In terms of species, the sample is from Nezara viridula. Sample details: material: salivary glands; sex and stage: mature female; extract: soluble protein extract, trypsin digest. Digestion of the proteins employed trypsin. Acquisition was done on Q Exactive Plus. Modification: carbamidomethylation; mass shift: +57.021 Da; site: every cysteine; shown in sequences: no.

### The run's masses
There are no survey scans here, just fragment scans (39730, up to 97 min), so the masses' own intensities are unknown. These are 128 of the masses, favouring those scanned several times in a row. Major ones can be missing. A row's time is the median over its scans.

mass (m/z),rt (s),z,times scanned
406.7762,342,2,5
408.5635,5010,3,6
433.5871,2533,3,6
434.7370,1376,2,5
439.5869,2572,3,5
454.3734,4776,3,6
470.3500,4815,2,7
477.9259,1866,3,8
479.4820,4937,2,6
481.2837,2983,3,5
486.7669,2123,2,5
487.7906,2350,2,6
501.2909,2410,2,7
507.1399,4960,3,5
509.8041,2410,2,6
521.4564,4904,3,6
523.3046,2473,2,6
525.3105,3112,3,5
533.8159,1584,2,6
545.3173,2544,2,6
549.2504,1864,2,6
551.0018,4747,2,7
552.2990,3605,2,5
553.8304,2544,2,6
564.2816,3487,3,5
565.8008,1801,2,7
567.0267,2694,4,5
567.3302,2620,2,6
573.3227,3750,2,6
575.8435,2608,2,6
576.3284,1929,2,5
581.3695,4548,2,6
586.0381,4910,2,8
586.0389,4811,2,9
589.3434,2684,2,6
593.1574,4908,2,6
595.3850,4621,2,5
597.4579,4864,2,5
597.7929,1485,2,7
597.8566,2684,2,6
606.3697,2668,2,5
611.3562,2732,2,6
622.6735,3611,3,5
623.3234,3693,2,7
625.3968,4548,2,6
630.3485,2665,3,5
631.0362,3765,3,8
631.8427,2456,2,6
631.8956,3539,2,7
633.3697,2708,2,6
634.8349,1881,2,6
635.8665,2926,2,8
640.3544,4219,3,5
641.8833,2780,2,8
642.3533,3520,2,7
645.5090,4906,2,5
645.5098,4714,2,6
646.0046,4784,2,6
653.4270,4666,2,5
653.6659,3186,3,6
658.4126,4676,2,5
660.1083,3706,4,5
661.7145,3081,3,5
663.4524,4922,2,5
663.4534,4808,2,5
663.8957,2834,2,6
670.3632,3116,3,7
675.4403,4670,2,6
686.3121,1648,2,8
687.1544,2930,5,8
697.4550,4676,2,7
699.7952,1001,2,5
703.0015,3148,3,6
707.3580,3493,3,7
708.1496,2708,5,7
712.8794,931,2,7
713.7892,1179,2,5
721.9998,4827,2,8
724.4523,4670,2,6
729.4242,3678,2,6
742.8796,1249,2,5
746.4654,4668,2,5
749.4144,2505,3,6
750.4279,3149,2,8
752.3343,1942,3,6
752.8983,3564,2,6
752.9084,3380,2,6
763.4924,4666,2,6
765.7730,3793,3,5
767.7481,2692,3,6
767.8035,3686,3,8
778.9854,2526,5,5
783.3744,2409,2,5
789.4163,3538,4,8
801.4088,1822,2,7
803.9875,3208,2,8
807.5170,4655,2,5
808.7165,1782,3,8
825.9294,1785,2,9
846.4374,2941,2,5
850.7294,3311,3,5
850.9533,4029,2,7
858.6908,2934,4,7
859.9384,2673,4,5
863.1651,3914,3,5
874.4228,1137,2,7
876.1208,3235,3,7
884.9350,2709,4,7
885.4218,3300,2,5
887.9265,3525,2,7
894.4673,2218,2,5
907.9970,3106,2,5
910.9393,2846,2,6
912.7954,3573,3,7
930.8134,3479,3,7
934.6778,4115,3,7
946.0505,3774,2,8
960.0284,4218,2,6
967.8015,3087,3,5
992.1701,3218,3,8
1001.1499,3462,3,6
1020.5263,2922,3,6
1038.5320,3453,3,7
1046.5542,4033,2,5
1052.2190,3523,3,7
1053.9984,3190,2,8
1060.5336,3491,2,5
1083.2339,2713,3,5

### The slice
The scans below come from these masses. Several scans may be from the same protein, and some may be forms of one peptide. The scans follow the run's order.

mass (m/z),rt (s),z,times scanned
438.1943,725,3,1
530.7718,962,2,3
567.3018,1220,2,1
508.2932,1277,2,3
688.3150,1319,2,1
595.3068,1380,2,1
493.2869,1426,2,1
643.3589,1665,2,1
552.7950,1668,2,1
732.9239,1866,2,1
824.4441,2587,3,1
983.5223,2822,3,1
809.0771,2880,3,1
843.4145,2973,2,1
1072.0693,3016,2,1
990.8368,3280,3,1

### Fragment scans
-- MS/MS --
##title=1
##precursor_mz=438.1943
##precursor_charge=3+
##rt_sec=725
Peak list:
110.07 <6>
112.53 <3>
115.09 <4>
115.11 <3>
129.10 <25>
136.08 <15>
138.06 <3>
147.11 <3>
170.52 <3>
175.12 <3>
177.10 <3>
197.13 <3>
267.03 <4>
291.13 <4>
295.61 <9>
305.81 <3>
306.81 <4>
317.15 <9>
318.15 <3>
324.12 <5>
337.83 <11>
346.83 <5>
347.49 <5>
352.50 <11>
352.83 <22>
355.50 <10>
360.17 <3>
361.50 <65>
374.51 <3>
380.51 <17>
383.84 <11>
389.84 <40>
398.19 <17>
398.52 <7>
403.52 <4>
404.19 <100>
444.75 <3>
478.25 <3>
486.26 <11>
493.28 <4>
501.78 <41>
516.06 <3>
Best hit: no peptide assigned

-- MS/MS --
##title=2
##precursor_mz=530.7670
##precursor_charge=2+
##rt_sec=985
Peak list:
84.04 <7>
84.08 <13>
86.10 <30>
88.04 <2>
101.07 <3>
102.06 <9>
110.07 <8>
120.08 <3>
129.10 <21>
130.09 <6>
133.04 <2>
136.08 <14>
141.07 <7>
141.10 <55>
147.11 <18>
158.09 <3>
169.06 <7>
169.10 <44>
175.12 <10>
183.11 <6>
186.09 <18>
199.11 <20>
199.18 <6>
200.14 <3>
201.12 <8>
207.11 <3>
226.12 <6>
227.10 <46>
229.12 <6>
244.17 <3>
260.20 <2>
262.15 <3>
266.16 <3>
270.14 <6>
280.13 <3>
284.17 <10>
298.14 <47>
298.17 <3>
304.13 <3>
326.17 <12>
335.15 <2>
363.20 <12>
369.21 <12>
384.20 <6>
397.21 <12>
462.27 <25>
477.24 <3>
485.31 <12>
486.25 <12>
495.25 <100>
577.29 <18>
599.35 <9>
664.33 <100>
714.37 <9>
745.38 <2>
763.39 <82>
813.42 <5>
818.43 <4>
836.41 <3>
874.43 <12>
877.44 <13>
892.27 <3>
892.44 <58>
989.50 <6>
Best hit: APEVSDVTSR
Confidence: 0.99
From: Fibronectin type-III domain-containing protein (NEZAVI_LOCUS6498, A0A9P0H6L6)
Peak annotations: 84.04 (imm E-H2O), 88.04 (imm D), 102.06 (imm E), 141.10 (a2), 158.09 (y1-NH3), 169.10 (b2), 175.12 (y1), 183.11 (int. VT-H2O), 199.11 (int. PE-CO), 201.12 (int. VT), 227.10 (int. PE), 229.12 (int. EV), 262.15 (y2), 270.14 (a3), 280.13 (b3-H2O), 298.14 (b3), 326.17 (int. PEV), 363.20 (y3), 369.21 (a4), 397.21 (b4), 462.27 (y4), 486.25 (y9-H2O++), 495.25 (y9++), 577.29 (y5), 664.33 (y6), 745.38 (y7-H2O), 763.39 (y7), 874.43 (y8-H2O), 892.44 (y8), 989.50 (y9)

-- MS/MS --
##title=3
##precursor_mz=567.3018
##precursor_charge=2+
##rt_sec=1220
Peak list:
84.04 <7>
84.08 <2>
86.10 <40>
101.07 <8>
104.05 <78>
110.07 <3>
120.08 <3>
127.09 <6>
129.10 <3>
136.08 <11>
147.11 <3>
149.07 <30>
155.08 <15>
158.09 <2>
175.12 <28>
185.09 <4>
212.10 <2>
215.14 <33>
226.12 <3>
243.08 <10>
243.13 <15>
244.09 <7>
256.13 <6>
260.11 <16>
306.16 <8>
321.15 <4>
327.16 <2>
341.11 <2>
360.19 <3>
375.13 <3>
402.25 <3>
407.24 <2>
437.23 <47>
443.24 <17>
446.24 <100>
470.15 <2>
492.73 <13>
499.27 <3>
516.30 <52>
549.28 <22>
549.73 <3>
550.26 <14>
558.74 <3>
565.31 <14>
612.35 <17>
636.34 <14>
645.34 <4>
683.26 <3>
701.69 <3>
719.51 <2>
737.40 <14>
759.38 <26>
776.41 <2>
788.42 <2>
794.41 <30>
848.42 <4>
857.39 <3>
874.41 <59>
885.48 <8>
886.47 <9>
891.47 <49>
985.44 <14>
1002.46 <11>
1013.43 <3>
Best hit: LEPGTAYQVR
Confidence: 0.99
From: Fibronectin type-III domain-containing protein (NEZAVI_LOCUS6498, A0A9P0H6L6)
Peak annotations: 84.04 (imm E-H2O), 86.10 (imm L/I), 101.07 (imm Q), 127.09 (int. PG-CO), 136.08 (imm Y), 155.08 (int. PG), 158.09 (y1-NH3), 175.12 (y1), 215.14 (a2), 243.13 (b2), 256.13 (int. PGT), 327.16 (int. PGTA), 360.19 (y6-H2O++), 402.25 (y3), 437.23 (y8-H2O++), 446.24 (y8++), 565.31 (y4), 636.34 (y5), 737.40 (y6), 776.41 (y7-H2O), 794.41 (y7), 891.47 (y8)
Likely also present: MQDNEPLMR [z=2] - 260.11 (b2), 306.16 (y2), 375.13 (b3), 516.30 (y4), 645.34 (y5), 759.38 (y6), 874.41 (y7), 1002.46 (y8)

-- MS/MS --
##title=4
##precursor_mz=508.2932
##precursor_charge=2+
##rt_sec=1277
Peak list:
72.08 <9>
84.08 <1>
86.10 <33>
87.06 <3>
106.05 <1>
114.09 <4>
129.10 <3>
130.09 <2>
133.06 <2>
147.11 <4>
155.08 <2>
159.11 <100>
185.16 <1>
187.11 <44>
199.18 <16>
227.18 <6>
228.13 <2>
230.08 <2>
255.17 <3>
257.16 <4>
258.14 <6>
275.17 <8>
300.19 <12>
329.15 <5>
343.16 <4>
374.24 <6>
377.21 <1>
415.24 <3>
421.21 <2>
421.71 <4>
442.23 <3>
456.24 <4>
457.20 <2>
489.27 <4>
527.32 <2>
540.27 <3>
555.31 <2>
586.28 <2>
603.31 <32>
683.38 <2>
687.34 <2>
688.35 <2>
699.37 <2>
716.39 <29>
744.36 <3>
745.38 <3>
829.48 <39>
Best hit: SVLNIDNLK
Confidence: 0.85
Other contenders: SVLINDNLK, probability 0.15
These differ by one swap of neighbours.
From: Uncharacterized protein (NEZAVI_LOCUS7140, A0A9P0MK53)
Peak annotations for the first candidate: 72.08 (imm V), 84.08 (imm K-NH3), 86.10 (imm L/I), 87.06 (imm N), 129.10 (y1-H2O), 130.09 (y1-NH3), 147.11 (y1), 159.11 (a2), 187.11 (b2), 228.13 (int. LN), 230.08 (int. DN), 300.19 (b3), 343.16 (int. NID), 374.24 (y3), 415.24 (y7++), 456.24 (int. LNID), 457.20 (int. NIDN), 489.27 (y4), 527.32 (b5), 699.37 (y6-NH3), 716.39 (y6), 829.48 (y7)

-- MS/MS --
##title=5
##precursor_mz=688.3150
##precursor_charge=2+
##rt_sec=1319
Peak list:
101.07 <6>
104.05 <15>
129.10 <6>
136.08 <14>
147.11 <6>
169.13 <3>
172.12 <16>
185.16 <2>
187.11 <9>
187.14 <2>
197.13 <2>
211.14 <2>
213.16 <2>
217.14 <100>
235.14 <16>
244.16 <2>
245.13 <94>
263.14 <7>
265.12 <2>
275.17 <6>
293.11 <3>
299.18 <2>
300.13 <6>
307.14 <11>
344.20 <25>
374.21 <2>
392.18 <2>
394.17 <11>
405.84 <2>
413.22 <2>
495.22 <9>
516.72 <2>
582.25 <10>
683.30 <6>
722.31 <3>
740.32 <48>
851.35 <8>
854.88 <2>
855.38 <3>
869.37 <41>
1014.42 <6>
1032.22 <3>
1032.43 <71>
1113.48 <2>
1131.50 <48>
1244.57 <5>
Best hit: MLVYEGTSTSCK
Confidence: 0.99
From: Fibronectin type-III domain-containing protein (NEZAVI_LOCUS6498, A0A9P0H6L6)
Peak annotations: 104.05 (imm M), 129.10 (y1-H2O), 136.08 (imm Y), 147.11 (y1), 185.16 (int. LV-CO), 213.16 (int. LV), 217.14 (a2), 235.14 (int. VY-CO), 245.13 (b2), 263.14 (int. VY), 265.12 (int. YE-CO), 293.11 (int. YE), 307.14 (y2), 344.20 (b3), 392.18 (int. VYE), 394.17 (y3), 495.22 (y4), 516.72 (y9++), 582.25 (y5), 683.30 (y6), 722.31 (y7-H2O), 740.32 (y7), 851.35 (y8-H2O), 869.37 (y8), 1014.42 (y9-H2O), 1032.43 (y9), 1131.50 (y10)

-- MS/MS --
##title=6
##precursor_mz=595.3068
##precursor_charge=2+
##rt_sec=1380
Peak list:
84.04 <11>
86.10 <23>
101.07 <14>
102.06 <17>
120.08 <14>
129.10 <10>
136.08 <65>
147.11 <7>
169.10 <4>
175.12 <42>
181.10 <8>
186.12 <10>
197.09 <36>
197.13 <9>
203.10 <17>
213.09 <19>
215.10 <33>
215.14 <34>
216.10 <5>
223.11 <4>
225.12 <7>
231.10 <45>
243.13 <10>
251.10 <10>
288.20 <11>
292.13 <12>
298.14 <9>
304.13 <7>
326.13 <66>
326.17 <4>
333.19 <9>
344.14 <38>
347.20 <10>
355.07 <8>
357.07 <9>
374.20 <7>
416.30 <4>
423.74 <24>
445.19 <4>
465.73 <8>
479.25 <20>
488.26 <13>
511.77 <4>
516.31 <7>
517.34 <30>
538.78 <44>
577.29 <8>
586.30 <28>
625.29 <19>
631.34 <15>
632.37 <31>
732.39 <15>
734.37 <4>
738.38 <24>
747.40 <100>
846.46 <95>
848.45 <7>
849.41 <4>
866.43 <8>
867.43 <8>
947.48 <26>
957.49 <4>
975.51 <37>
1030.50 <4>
Best hit: (ac)-ATEVDDTLKR
Confidence: 0.99
From: Dynein light chain roadblock (NEZAVI_LOCUS4613, A0A9P0EAX3)
Peak annotations: 84.04 (imm E-H2O), 86.10 (imm L/I), 102.06 (imm E), 175.12 (y1), 197.09 (b2-H2O), 197.13 (int. TL-H2O), 203.10 (int. TE-CO), 213.09 (int. TE-H2O), 215.10 (b2), 215.14 (int. TL), 231.10 (int. TE), 326.13 (b3-H2O), 344.14 (b3), 374.20 (y6++), 416.30 (y3), 423.74 (y7++), 445.19 (int. TEVD), 479.25 (y8-H2O++), 488.26 (y8++), 517.34 (y4), 538.78 (y9++), 586.30 (p-H2O++), 632.37 (y5), 747.40 (y6), 846.46 (y7), 975.51 (y8)

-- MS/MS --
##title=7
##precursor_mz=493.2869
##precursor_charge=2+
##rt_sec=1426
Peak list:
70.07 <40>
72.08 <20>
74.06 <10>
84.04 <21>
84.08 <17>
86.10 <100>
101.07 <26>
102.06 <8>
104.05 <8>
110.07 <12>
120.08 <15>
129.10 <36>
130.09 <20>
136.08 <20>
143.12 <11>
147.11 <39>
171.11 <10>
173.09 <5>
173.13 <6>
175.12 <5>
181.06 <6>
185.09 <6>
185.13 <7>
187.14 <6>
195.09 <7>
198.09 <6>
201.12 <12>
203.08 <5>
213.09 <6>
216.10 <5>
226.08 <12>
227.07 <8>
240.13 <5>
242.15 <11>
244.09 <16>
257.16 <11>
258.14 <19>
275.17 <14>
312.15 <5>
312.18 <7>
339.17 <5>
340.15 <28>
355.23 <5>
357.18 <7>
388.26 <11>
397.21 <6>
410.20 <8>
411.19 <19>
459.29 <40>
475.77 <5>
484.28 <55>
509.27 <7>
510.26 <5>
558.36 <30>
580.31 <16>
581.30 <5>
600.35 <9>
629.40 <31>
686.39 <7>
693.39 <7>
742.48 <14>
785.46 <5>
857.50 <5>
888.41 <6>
Best hit: QDLAVALQK
Confidence: 0.99
From: F-actin-capping protein subunit beta (NEZAVI_LOCUS14340, A0A9P0HQG9)
Peak annotations: 72.08 (imm V), 84.04 (imm Q-NH3), 84.08 (imm K-NH3), 86.10 (imm L/I), 101.07 (a1), 129.10 (y1-H2O), 130.09 (y1-NH3), 143.12 (int. AV-CO), 147.11 (y1), 171.11 (int. AV), 185.13 (int. LA), 216.10 (a2), 226.08 (b2-H2O), 227.07 (b2-NH3), 242.15 (int. LQ), 244.09 (b2), 257.16 (y2-H2O), 258.14 (y2-NH3), 275.17 (y2), 339.17 (b3-H2O), 340.15 (b3-NH3), 355.23 (int. LAVA), 357.18 (b3), 388.26 (y3), 410.20 (b4-H2O), 411.19 (b4-NH3), 459.29 (y4), 484.28 (p-H2O++), 509.27 (b5-H2O), 510.26 (b5-NH3), 558.36 (y5), 580.31 (b6-H2O), 629.40 (y6), 693.39 (b7-H2O), 742.48 (y7), 857.50 (y8)

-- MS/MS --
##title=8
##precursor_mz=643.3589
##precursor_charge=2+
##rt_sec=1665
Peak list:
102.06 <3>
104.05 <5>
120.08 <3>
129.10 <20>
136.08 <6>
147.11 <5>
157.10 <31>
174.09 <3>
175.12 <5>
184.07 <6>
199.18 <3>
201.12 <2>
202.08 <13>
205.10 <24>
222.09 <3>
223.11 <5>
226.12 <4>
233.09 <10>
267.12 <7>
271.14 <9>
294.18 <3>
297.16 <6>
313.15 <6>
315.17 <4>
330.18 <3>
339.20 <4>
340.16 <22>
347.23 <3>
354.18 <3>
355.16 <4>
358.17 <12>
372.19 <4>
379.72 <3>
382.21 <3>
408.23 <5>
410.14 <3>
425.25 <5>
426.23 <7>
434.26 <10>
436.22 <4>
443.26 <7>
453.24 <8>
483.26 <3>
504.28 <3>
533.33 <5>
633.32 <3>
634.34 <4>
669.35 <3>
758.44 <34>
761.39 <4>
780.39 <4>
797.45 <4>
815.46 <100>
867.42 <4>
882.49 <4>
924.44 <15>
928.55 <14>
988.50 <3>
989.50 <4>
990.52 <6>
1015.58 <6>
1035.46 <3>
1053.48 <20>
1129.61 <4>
Best hit: GVNSIGPGAVSSLK
Confidence: 0.99
From: Fibronectin type-III domain-containing protein (NEZAVI_LOCUS6498, A0A9P0H6L6)
Peak annotations: 129.10 (a2), 147.11 (y1), 157.10 (b2), 174.09 (int. NS-CO), 184.07 (int. NS-H2O), 201.12 (int. SI), 202.08 (int. NS), 226.12 (int. PGA), 271.14 (b3), 297.16 (int. NSI-H2O), 315.17 (int. NSI), 330.18 (a4), 340.16 (b4-H2O), 347.23 (y3), 358.17 (b4), 372.19 (int. NSIG), 379.72 (y8++), 434.26 (y4), 453.24 (b5-H2O), 533.33 (y5), 758.44 (y8), 797.45 (y9-H2O), 815.46 (y9), 928.55 (y10), 1015.58 (y11), 1129.61 (y12)
Likely also present: TMEGSFEEISR [z=2] - 175.12 (y1), 233.09 (b2), 504.28 (y4), 633.32 (y5), 780.39 (y6), 867.42 (y7), 924.44 (y8), 1053.48 (y9)

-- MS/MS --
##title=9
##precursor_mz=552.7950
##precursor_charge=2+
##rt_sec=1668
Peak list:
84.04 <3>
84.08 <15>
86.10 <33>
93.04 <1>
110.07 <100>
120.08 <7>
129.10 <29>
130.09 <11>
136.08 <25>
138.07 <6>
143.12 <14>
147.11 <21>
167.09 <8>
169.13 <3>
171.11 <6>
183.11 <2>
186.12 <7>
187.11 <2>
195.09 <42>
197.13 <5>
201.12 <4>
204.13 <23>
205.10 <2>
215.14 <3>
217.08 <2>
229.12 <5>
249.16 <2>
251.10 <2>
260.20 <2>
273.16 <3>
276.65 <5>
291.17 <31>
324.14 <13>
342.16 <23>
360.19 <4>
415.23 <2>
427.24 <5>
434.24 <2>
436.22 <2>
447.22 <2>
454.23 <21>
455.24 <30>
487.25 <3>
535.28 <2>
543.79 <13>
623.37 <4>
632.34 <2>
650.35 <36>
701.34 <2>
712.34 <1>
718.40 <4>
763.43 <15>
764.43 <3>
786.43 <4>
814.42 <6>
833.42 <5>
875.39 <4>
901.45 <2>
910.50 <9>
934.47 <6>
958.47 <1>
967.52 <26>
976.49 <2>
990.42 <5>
Best hit: HGFLPVYSGK
Confidence: 0.99
From: Fibronectin type-III domain-containing protein (NEZAVI_LOCUS6498, A0A9P0H6L6)
Peak annotations: 84.08 (imm K-NH3), 86.10 (imm L/I), 110.07 (imm H), 120.08 (imm F), 129.10 (y1-H2O), 130.09 (y1-NH3), 136.08 (imm Y), 147.11 (y1), 167.09 (a2), 169.13 (int. PV-CO), 186.12 (y2-H2O), 187.11 (y2-NH3), 195.09 (b2), 197.13 (int. PV), 204.13 (y2), 205.10 (int. GF), 251.10 (int. YS), 273.16 (y3-H2O), 276.65 (b5++), 291.17 (y3), 324.14 (b3-H2O), 342.16 (b3), 360.19 (int. PVY), 415.23 (int. GFLP), 427.24 (a4), 436.22 (y4-H2O), 447.22 (int. PVYS), 454.23 (y4), 455.24 (b4), 535.28 (y5-H2O), 543.79 (p-H2O++), 632.34 (y6-H2O), 650.35 (y6), 763.43 (y7), 786.43 (a7), 814.42 (b7), 901.45 (b8), 910.50 (y8), 958.47 (b9), 967.52 (y9)

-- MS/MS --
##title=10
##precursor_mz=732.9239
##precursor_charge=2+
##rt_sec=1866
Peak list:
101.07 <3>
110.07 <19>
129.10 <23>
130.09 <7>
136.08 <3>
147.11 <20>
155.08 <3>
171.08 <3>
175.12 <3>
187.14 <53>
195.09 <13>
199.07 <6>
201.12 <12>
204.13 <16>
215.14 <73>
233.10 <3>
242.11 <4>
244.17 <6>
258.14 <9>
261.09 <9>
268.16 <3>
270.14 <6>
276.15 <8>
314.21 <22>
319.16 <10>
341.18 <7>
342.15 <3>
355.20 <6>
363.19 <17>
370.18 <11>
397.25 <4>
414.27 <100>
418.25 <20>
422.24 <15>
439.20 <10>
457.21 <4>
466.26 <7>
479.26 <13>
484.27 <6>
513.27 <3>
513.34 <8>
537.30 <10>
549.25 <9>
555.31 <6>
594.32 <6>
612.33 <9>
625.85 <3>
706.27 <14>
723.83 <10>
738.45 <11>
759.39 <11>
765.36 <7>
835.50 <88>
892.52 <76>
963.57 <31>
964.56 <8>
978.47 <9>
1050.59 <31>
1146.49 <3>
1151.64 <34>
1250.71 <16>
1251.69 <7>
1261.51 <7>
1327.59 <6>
Best hit: TIVTSAGPPGAVPGLK
Confidence: 0.99
From: Fibronectin type-III domain-containing protein (NEZAVI_LOCUS6498, A0A9P0H6L6)
Peak annotations: 129.10 (y1-H2O), 130.09 (y1-NH3), 147.11 (y1), 155.08 (int. GP), 187.14 (a2), 201.12 (int. VT), 215.14 (b2), 268.16 (int. AVP), 314.21 (b3), 397.25 (b4-H2O), 414.27 (y4), 418.25 (y9++), 422.24 (int. PPGAV), 479.26 (int. PGAVPG), 484.27 (b5-H2O), 513.34 (y5), 555.31 (b6-H2O), 612.33 (b7-H2O), 625.85 (y14++), 738.45 (y8), 835.50 (y9), 892.52 (y10), 963.57 (y11), 1050.59 (y12), 1151.64 (y13), 1250.71 (y14)

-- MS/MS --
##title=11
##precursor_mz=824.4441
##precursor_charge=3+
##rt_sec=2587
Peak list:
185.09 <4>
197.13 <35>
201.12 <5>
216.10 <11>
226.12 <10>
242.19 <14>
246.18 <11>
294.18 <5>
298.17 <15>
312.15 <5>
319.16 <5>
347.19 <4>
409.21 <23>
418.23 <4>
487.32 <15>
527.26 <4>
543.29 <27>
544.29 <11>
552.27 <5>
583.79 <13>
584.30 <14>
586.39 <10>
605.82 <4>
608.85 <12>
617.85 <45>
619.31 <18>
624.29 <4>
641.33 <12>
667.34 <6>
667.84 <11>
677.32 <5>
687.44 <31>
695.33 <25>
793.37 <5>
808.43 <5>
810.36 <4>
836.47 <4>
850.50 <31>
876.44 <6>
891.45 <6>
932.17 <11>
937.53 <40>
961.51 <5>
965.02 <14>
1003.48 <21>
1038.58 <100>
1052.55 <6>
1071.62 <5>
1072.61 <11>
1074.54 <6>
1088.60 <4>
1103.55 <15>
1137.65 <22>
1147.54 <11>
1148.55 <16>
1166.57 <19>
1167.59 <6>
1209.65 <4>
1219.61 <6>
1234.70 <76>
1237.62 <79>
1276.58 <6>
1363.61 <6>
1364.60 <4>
Best hit: LKWDPPVDTGGAPVTSYTVQIVK
Confidence: 0.99
From: Fibronectin type-III domain-containing protein (NEZAVI_LOCUS6498, A0A9P0H6L6)
Peak annotations: 197.13 (int. PV), 201.12 (int. VT), 216.10 (int. TGG), 226.12 (int. GAP), 242.19 (b2), 246.18 (y2), 294.18 (int. PPV), 298.17 (int. PVT), 312.15 (int. PVD), 409.21 (int. DPPV), 487.32 (y4), 527.26 (int. KWDP), 543.29 (b4), 583.79 (b11++), 584.30 (b11++ iso1), 586.39 (y5), 608.85 (y11-H2O++), 617.85 (y11++), 619.31 (b12++), 667.84 (b13++), 687.44 (y6), 836.47 (b7), 850.50 (y7), 937.53 (y8), 965.02 (y19++), 1038.58 (y9), 1052.55 (b9), 1137.65 (y10), 1166.57 (b11), 1219.61 (b12-H2O), 1234.70 (y11), 1237.62 (b12)

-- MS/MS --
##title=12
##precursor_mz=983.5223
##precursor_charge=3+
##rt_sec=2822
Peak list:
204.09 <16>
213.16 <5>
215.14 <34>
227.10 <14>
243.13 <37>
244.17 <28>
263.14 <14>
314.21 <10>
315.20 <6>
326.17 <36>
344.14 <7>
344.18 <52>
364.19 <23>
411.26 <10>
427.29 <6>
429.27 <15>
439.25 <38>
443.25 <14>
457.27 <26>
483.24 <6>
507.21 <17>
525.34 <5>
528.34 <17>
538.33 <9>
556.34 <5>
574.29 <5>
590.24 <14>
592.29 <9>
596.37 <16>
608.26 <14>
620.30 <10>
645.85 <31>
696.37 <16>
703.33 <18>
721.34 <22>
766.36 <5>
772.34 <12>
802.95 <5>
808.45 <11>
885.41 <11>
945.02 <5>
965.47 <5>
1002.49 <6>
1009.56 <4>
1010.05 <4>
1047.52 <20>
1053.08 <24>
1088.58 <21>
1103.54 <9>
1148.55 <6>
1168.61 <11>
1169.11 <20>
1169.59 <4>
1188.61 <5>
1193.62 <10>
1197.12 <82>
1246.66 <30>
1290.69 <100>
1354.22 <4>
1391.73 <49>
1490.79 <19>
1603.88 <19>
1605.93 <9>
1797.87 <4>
Best hit: LETLVGCASEATLLVTPPCKPDAPLAPK
Confidence: 0.99
From: Fibronectin type-III domain-containing protein (NEZAVI_LOCUS6498, A0A9P0H6L6)
Peak annotations: 213.16 (int. LV), 215.14 (a2), 243.13 (b2), 244.17 (y2), 314.21 (int. TLV), 315.20 (y3), 326.17 (b3-H2O), 344.18 (b3), 411.26 (y4-NH3), 427.29 (int. TLLV), 429.27 (a4), 439.25 (b4-H2O), 443.25 (int. ETLV), 457.27 (b4), 483.24 (int. PPCK), 525.34 (y5), 538.33 (b5-H2O), 556.34 (b5), 596.37 (y6), 645.85 (y12++), 696.37 (y13++), 808.45 (y8), 945.02 (y18++), 1009.56 (y19++), 1053.08 (y20++), 1088.58 (y21++), 1168.61 (y22++), 1169.11 (y22++ iso1), 1188.61 (y23-NH3++), 1193.62 (y11), 1197.12 (y23++), 1246.66 (y24++), 1290.69 (y12), 1391.73 (y13), 1490.79 (y14), 1603.88 (y15)

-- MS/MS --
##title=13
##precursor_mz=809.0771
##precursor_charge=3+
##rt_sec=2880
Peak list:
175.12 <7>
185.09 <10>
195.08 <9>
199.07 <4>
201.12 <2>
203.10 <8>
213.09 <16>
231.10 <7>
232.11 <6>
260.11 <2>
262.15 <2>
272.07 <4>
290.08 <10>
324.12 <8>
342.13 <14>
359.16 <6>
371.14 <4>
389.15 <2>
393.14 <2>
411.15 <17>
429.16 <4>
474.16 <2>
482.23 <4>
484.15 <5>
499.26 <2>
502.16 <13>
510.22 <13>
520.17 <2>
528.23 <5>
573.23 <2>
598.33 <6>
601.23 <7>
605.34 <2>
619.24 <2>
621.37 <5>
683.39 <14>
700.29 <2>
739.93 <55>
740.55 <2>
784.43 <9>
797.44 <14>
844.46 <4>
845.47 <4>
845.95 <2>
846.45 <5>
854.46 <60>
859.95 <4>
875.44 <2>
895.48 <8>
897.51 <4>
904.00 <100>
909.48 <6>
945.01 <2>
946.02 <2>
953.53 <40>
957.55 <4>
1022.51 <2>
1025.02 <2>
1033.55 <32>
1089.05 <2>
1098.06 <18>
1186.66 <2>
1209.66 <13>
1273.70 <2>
Best hit: ETECVVNDLRPSQLYTFVVR
Confidence: 0.99
From: Fibronectin type-III domain-containing protein (NEZAVI_LOCUS6498, A0A9P0H6L6)
Peak annotations: 175.12 (y1), 185.09 (int. PS), 203.10 (a2), 213.09 (b2-H2O), 231.10 (b2), 232.11 (int. CV-CO), 260.11 (int. CV), 272.07 (int. EC-H2O), 290.08 (int. EC), 342.13 (b3-H2O), 371.14 (int. ECV-H2O), 389.15 (int. ECV), 499.26 (int. NDLR), 502.16 (b4-H2O), 520.17 (b4), 601.23 (b5-H2O), 605.34 (y10++), 619.24 (b5), 621.37 (y5), 683.39 (y11++), 700.29 (b6-H2O), 739.93 (y12++), 784.43 (y6), 797.44 (y13++), 845.95 (y14-NH3++), 854.46 (y14++), 895.48 (y15-NH3++), 897.51 (y7), 904.00 (y15++), 945.01 (y16-NH3++), 953.53 (y16++), 1033.55 (y17++), 1089.05 (y18-H2O++), 1098.06 (y18++), 1209.66 (y10)

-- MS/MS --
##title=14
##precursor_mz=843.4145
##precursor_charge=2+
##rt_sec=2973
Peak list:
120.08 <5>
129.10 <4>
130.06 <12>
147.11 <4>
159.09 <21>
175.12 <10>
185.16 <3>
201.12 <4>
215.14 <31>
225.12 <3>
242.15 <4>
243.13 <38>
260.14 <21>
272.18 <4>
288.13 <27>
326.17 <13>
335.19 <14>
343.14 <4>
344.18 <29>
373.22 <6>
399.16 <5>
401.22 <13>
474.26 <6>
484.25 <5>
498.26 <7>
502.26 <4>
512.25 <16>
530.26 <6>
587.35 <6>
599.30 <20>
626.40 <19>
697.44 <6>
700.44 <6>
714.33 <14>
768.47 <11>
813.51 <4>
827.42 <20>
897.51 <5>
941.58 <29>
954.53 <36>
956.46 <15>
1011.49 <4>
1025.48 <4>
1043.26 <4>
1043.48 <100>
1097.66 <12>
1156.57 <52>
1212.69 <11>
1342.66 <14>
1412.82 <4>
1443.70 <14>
Best hit: LETWLSELDTYSTK
Confidence: 0.99
From: small monomeric GTPase (NEZAVI_LOCUS5390, A0A9P0E6V7)
Peak annotations: 129.10 (y1-H2O), 147.11 (y1), 159.09 (imm W), 201.12 (int. LS), 215.14 (a2), 225.12 (b2-H2O), 243.13 (b2), 260.14 (int. TW-CO), 288.13 (int. TW), 326.17 (b3-H2O), 335.19 (y3), 344.18 (b3), 401.22 (int. TWL), 498.26 (y4), 502.26 (a4), 512.25 (b4-H2O), 530.26 (b4), 599.30 (y5), 714.33 (y6), 827.42 (y7), 956.46 (y8), 1025.48 (y9-H2O), 1043.48 (y9), 1156.57 (y10), 1342.66 (y11), 1443.70 (y12)

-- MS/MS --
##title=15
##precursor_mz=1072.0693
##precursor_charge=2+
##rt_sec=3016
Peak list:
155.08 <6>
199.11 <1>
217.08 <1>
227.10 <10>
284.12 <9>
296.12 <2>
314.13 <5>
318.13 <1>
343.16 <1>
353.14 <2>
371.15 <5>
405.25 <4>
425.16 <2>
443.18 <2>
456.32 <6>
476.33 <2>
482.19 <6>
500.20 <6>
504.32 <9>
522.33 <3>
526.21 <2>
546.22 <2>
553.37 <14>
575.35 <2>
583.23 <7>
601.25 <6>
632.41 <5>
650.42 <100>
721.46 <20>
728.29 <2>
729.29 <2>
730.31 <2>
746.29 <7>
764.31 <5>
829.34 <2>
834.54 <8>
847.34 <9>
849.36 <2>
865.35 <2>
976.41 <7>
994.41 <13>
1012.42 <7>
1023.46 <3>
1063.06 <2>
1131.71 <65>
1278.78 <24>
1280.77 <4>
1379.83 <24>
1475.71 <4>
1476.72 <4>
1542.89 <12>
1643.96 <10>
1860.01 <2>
Best hit: GPESETYTFPTVIAPPPLVK
Confidence: 0.99
From: Fibronectin type-III domain-containing protein (NEZAVI_LOCUS6498, A0A9P0H6L6)
Peak annotations: 155.08 (b2), 199.11 (int. PT), 217.08 (int. ES), 227.10 (int. PE), 284.12 (b3), 296.12 (int. PES-H2O), 314.13 (int. PES), 318.13 (int. SET), 343.16 (a4), 353.14 (b4-H2O), 371.15 (b4), 405.25 (int. PPPL), 443.18 (int. PESE), 456.32 (y4), 482.19 (b5-H2O), 500.20 (b5), 504.32 (int. PPPLV), 553.37 (y5), 583.23 (b6-H2O), 601.25 (b6), 650.42 (y6), 721.46 (y7), 746.29 (b7-H2O), 764.31 (b7), 834.54 (y8), 847.34 (b8-H2O), 865.35 (b8), 994.41 (b9-H2O), 1012.42 (b9), 1063.06 (p-H2O++), 1131.71 (y11), 1278.78 (y12), 1379.83 (y13), 1475.71 (b14-H2O), 1476.72 (b14-H2O iso1), 1542.89 (y14), 1860.01 (y17)

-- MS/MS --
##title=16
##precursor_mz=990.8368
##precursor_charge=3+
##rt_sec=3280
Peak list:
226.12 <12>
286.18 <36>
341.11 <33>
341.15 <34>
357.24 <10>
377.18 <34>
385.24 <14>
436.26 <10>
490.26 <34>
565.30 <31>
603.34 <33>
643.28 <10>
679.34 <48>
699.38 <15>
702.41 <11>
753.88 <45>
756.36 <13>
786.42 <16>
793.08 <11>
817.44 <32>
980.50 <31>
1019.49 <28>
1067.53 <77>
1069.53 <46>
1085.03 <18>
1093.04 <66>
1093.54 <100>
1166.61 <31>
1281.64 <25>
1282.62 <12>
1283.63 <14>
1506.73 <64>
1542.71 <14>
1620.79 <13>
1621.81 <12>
Best hit: TALVQWSPPQIENPQDVSYDVLLSDR
Confidence: 0.99
From: Fibronectin type-III domain-containing protein (NEZAVI_LOCUS6498, A0A9P0H6L6)
Peak annotations: 226.12 (int. PQ), 286.18 (b3), 341.15 (int. ENP), 377.18 (y3), 385.24 (b4), 436.26 (int. PPQI), 490.26 (y4), 565.30 (int. PPQIE), 603.34 (y5), 679.34 (int. PPQIEN), 699.38 (b6), 702.41 (y6), 753.88 (y13++), 786.42 (b7), 817.44 (y7), 980.50 (y8), 1067.53 (y9), 1093.04 (y19++), 1093.54 (y19++ iso1), 1166.61 (y10), 1281.64 (y11), 1506.73 (y13), 1620.79 (y14)

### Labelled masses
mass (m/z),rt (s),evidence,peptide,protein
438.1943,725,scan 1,unknown,-
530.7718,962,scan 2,APEVSDVTSR,Fibronectin type-III domain-containing protein (A0A9P0H6L6)
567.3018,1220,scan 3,LEPGTAYQVR,Fibronectin type-III domain-containing protein (A0A9P0H6L6)
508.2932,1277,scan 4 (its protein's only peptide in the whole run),SVLNIDNLK,Uncharacterized protein (A0A9P0MK53) (rests on one peptide)
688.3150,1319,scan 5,MLVYEGTSTSCK,Fibronectin type-III domain-containing protein (A0A9P0H6L6)
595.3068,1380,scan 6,(ac)-ATEVDDTLKR,Dynein light chain roadblock (A0A9P0EAX3)
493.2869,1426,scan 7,QDLAVALQK,F-actin-capping protein subunit beta (A0A9P0HQG9)
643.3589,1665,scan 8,GVNSIGPGAVSSLK,Fibronectin type-III domain-containing protein (A0A9P0H6L6)
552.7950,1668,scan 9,HGFLPVYSGK,Fibronectin type-III domain-containing protein (A0A9P0H6L6)
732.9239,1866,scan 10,TIVTSAGPPGAVPGLK,Fibronectin type-III domain-containing protein (A0A9P0H6L6)
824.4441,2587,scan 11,LKWDPPVDTGGAPVTSYTVQIVK,Fibronectin type-III domain-containing protein (A0A9P0H6L6)
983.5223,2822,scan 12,LETLVGCASEATLLVTPPCKPDAPLAPK,Fibronectin type-III domain-containing protein (A0A9P0H6L6)
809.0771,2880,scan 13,ETECVVNDLRPSQLYTFVVR,Fibronectin type-III domain-containing protein (A0A9P0H6L6)
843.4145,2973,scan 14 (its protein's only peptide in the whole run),LETWLSELDTYSTK,small monomeric GTPase (A0A9P0E6V7) (rests on one peptide)
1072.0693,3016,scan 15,GPESETYTFPTVIAPPPLVK,Fibronectin type-III domain-containing protein (A0A9P0H6L6)
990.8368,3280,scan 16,TALVQWSPPQIENPQDVSYDVLLSDR,Fibronectin type-III domain-containing protein (A0A9P0H6L6)

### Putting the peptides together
- Scans 2, 3, 5, 8, 9, 10, 11, 12, 13, 15 and 16: 11 peptides of Fibronectin type-III domain-containing protein (NEZAVI_LOCUS6498, A0A9P0H6L6). These scans cover residues 280-315, 351-378, 504-513, 575-597, 620-629, 709-728, 837-852, 911-924, 975-986 and 1009-1028 of its 1173 residues.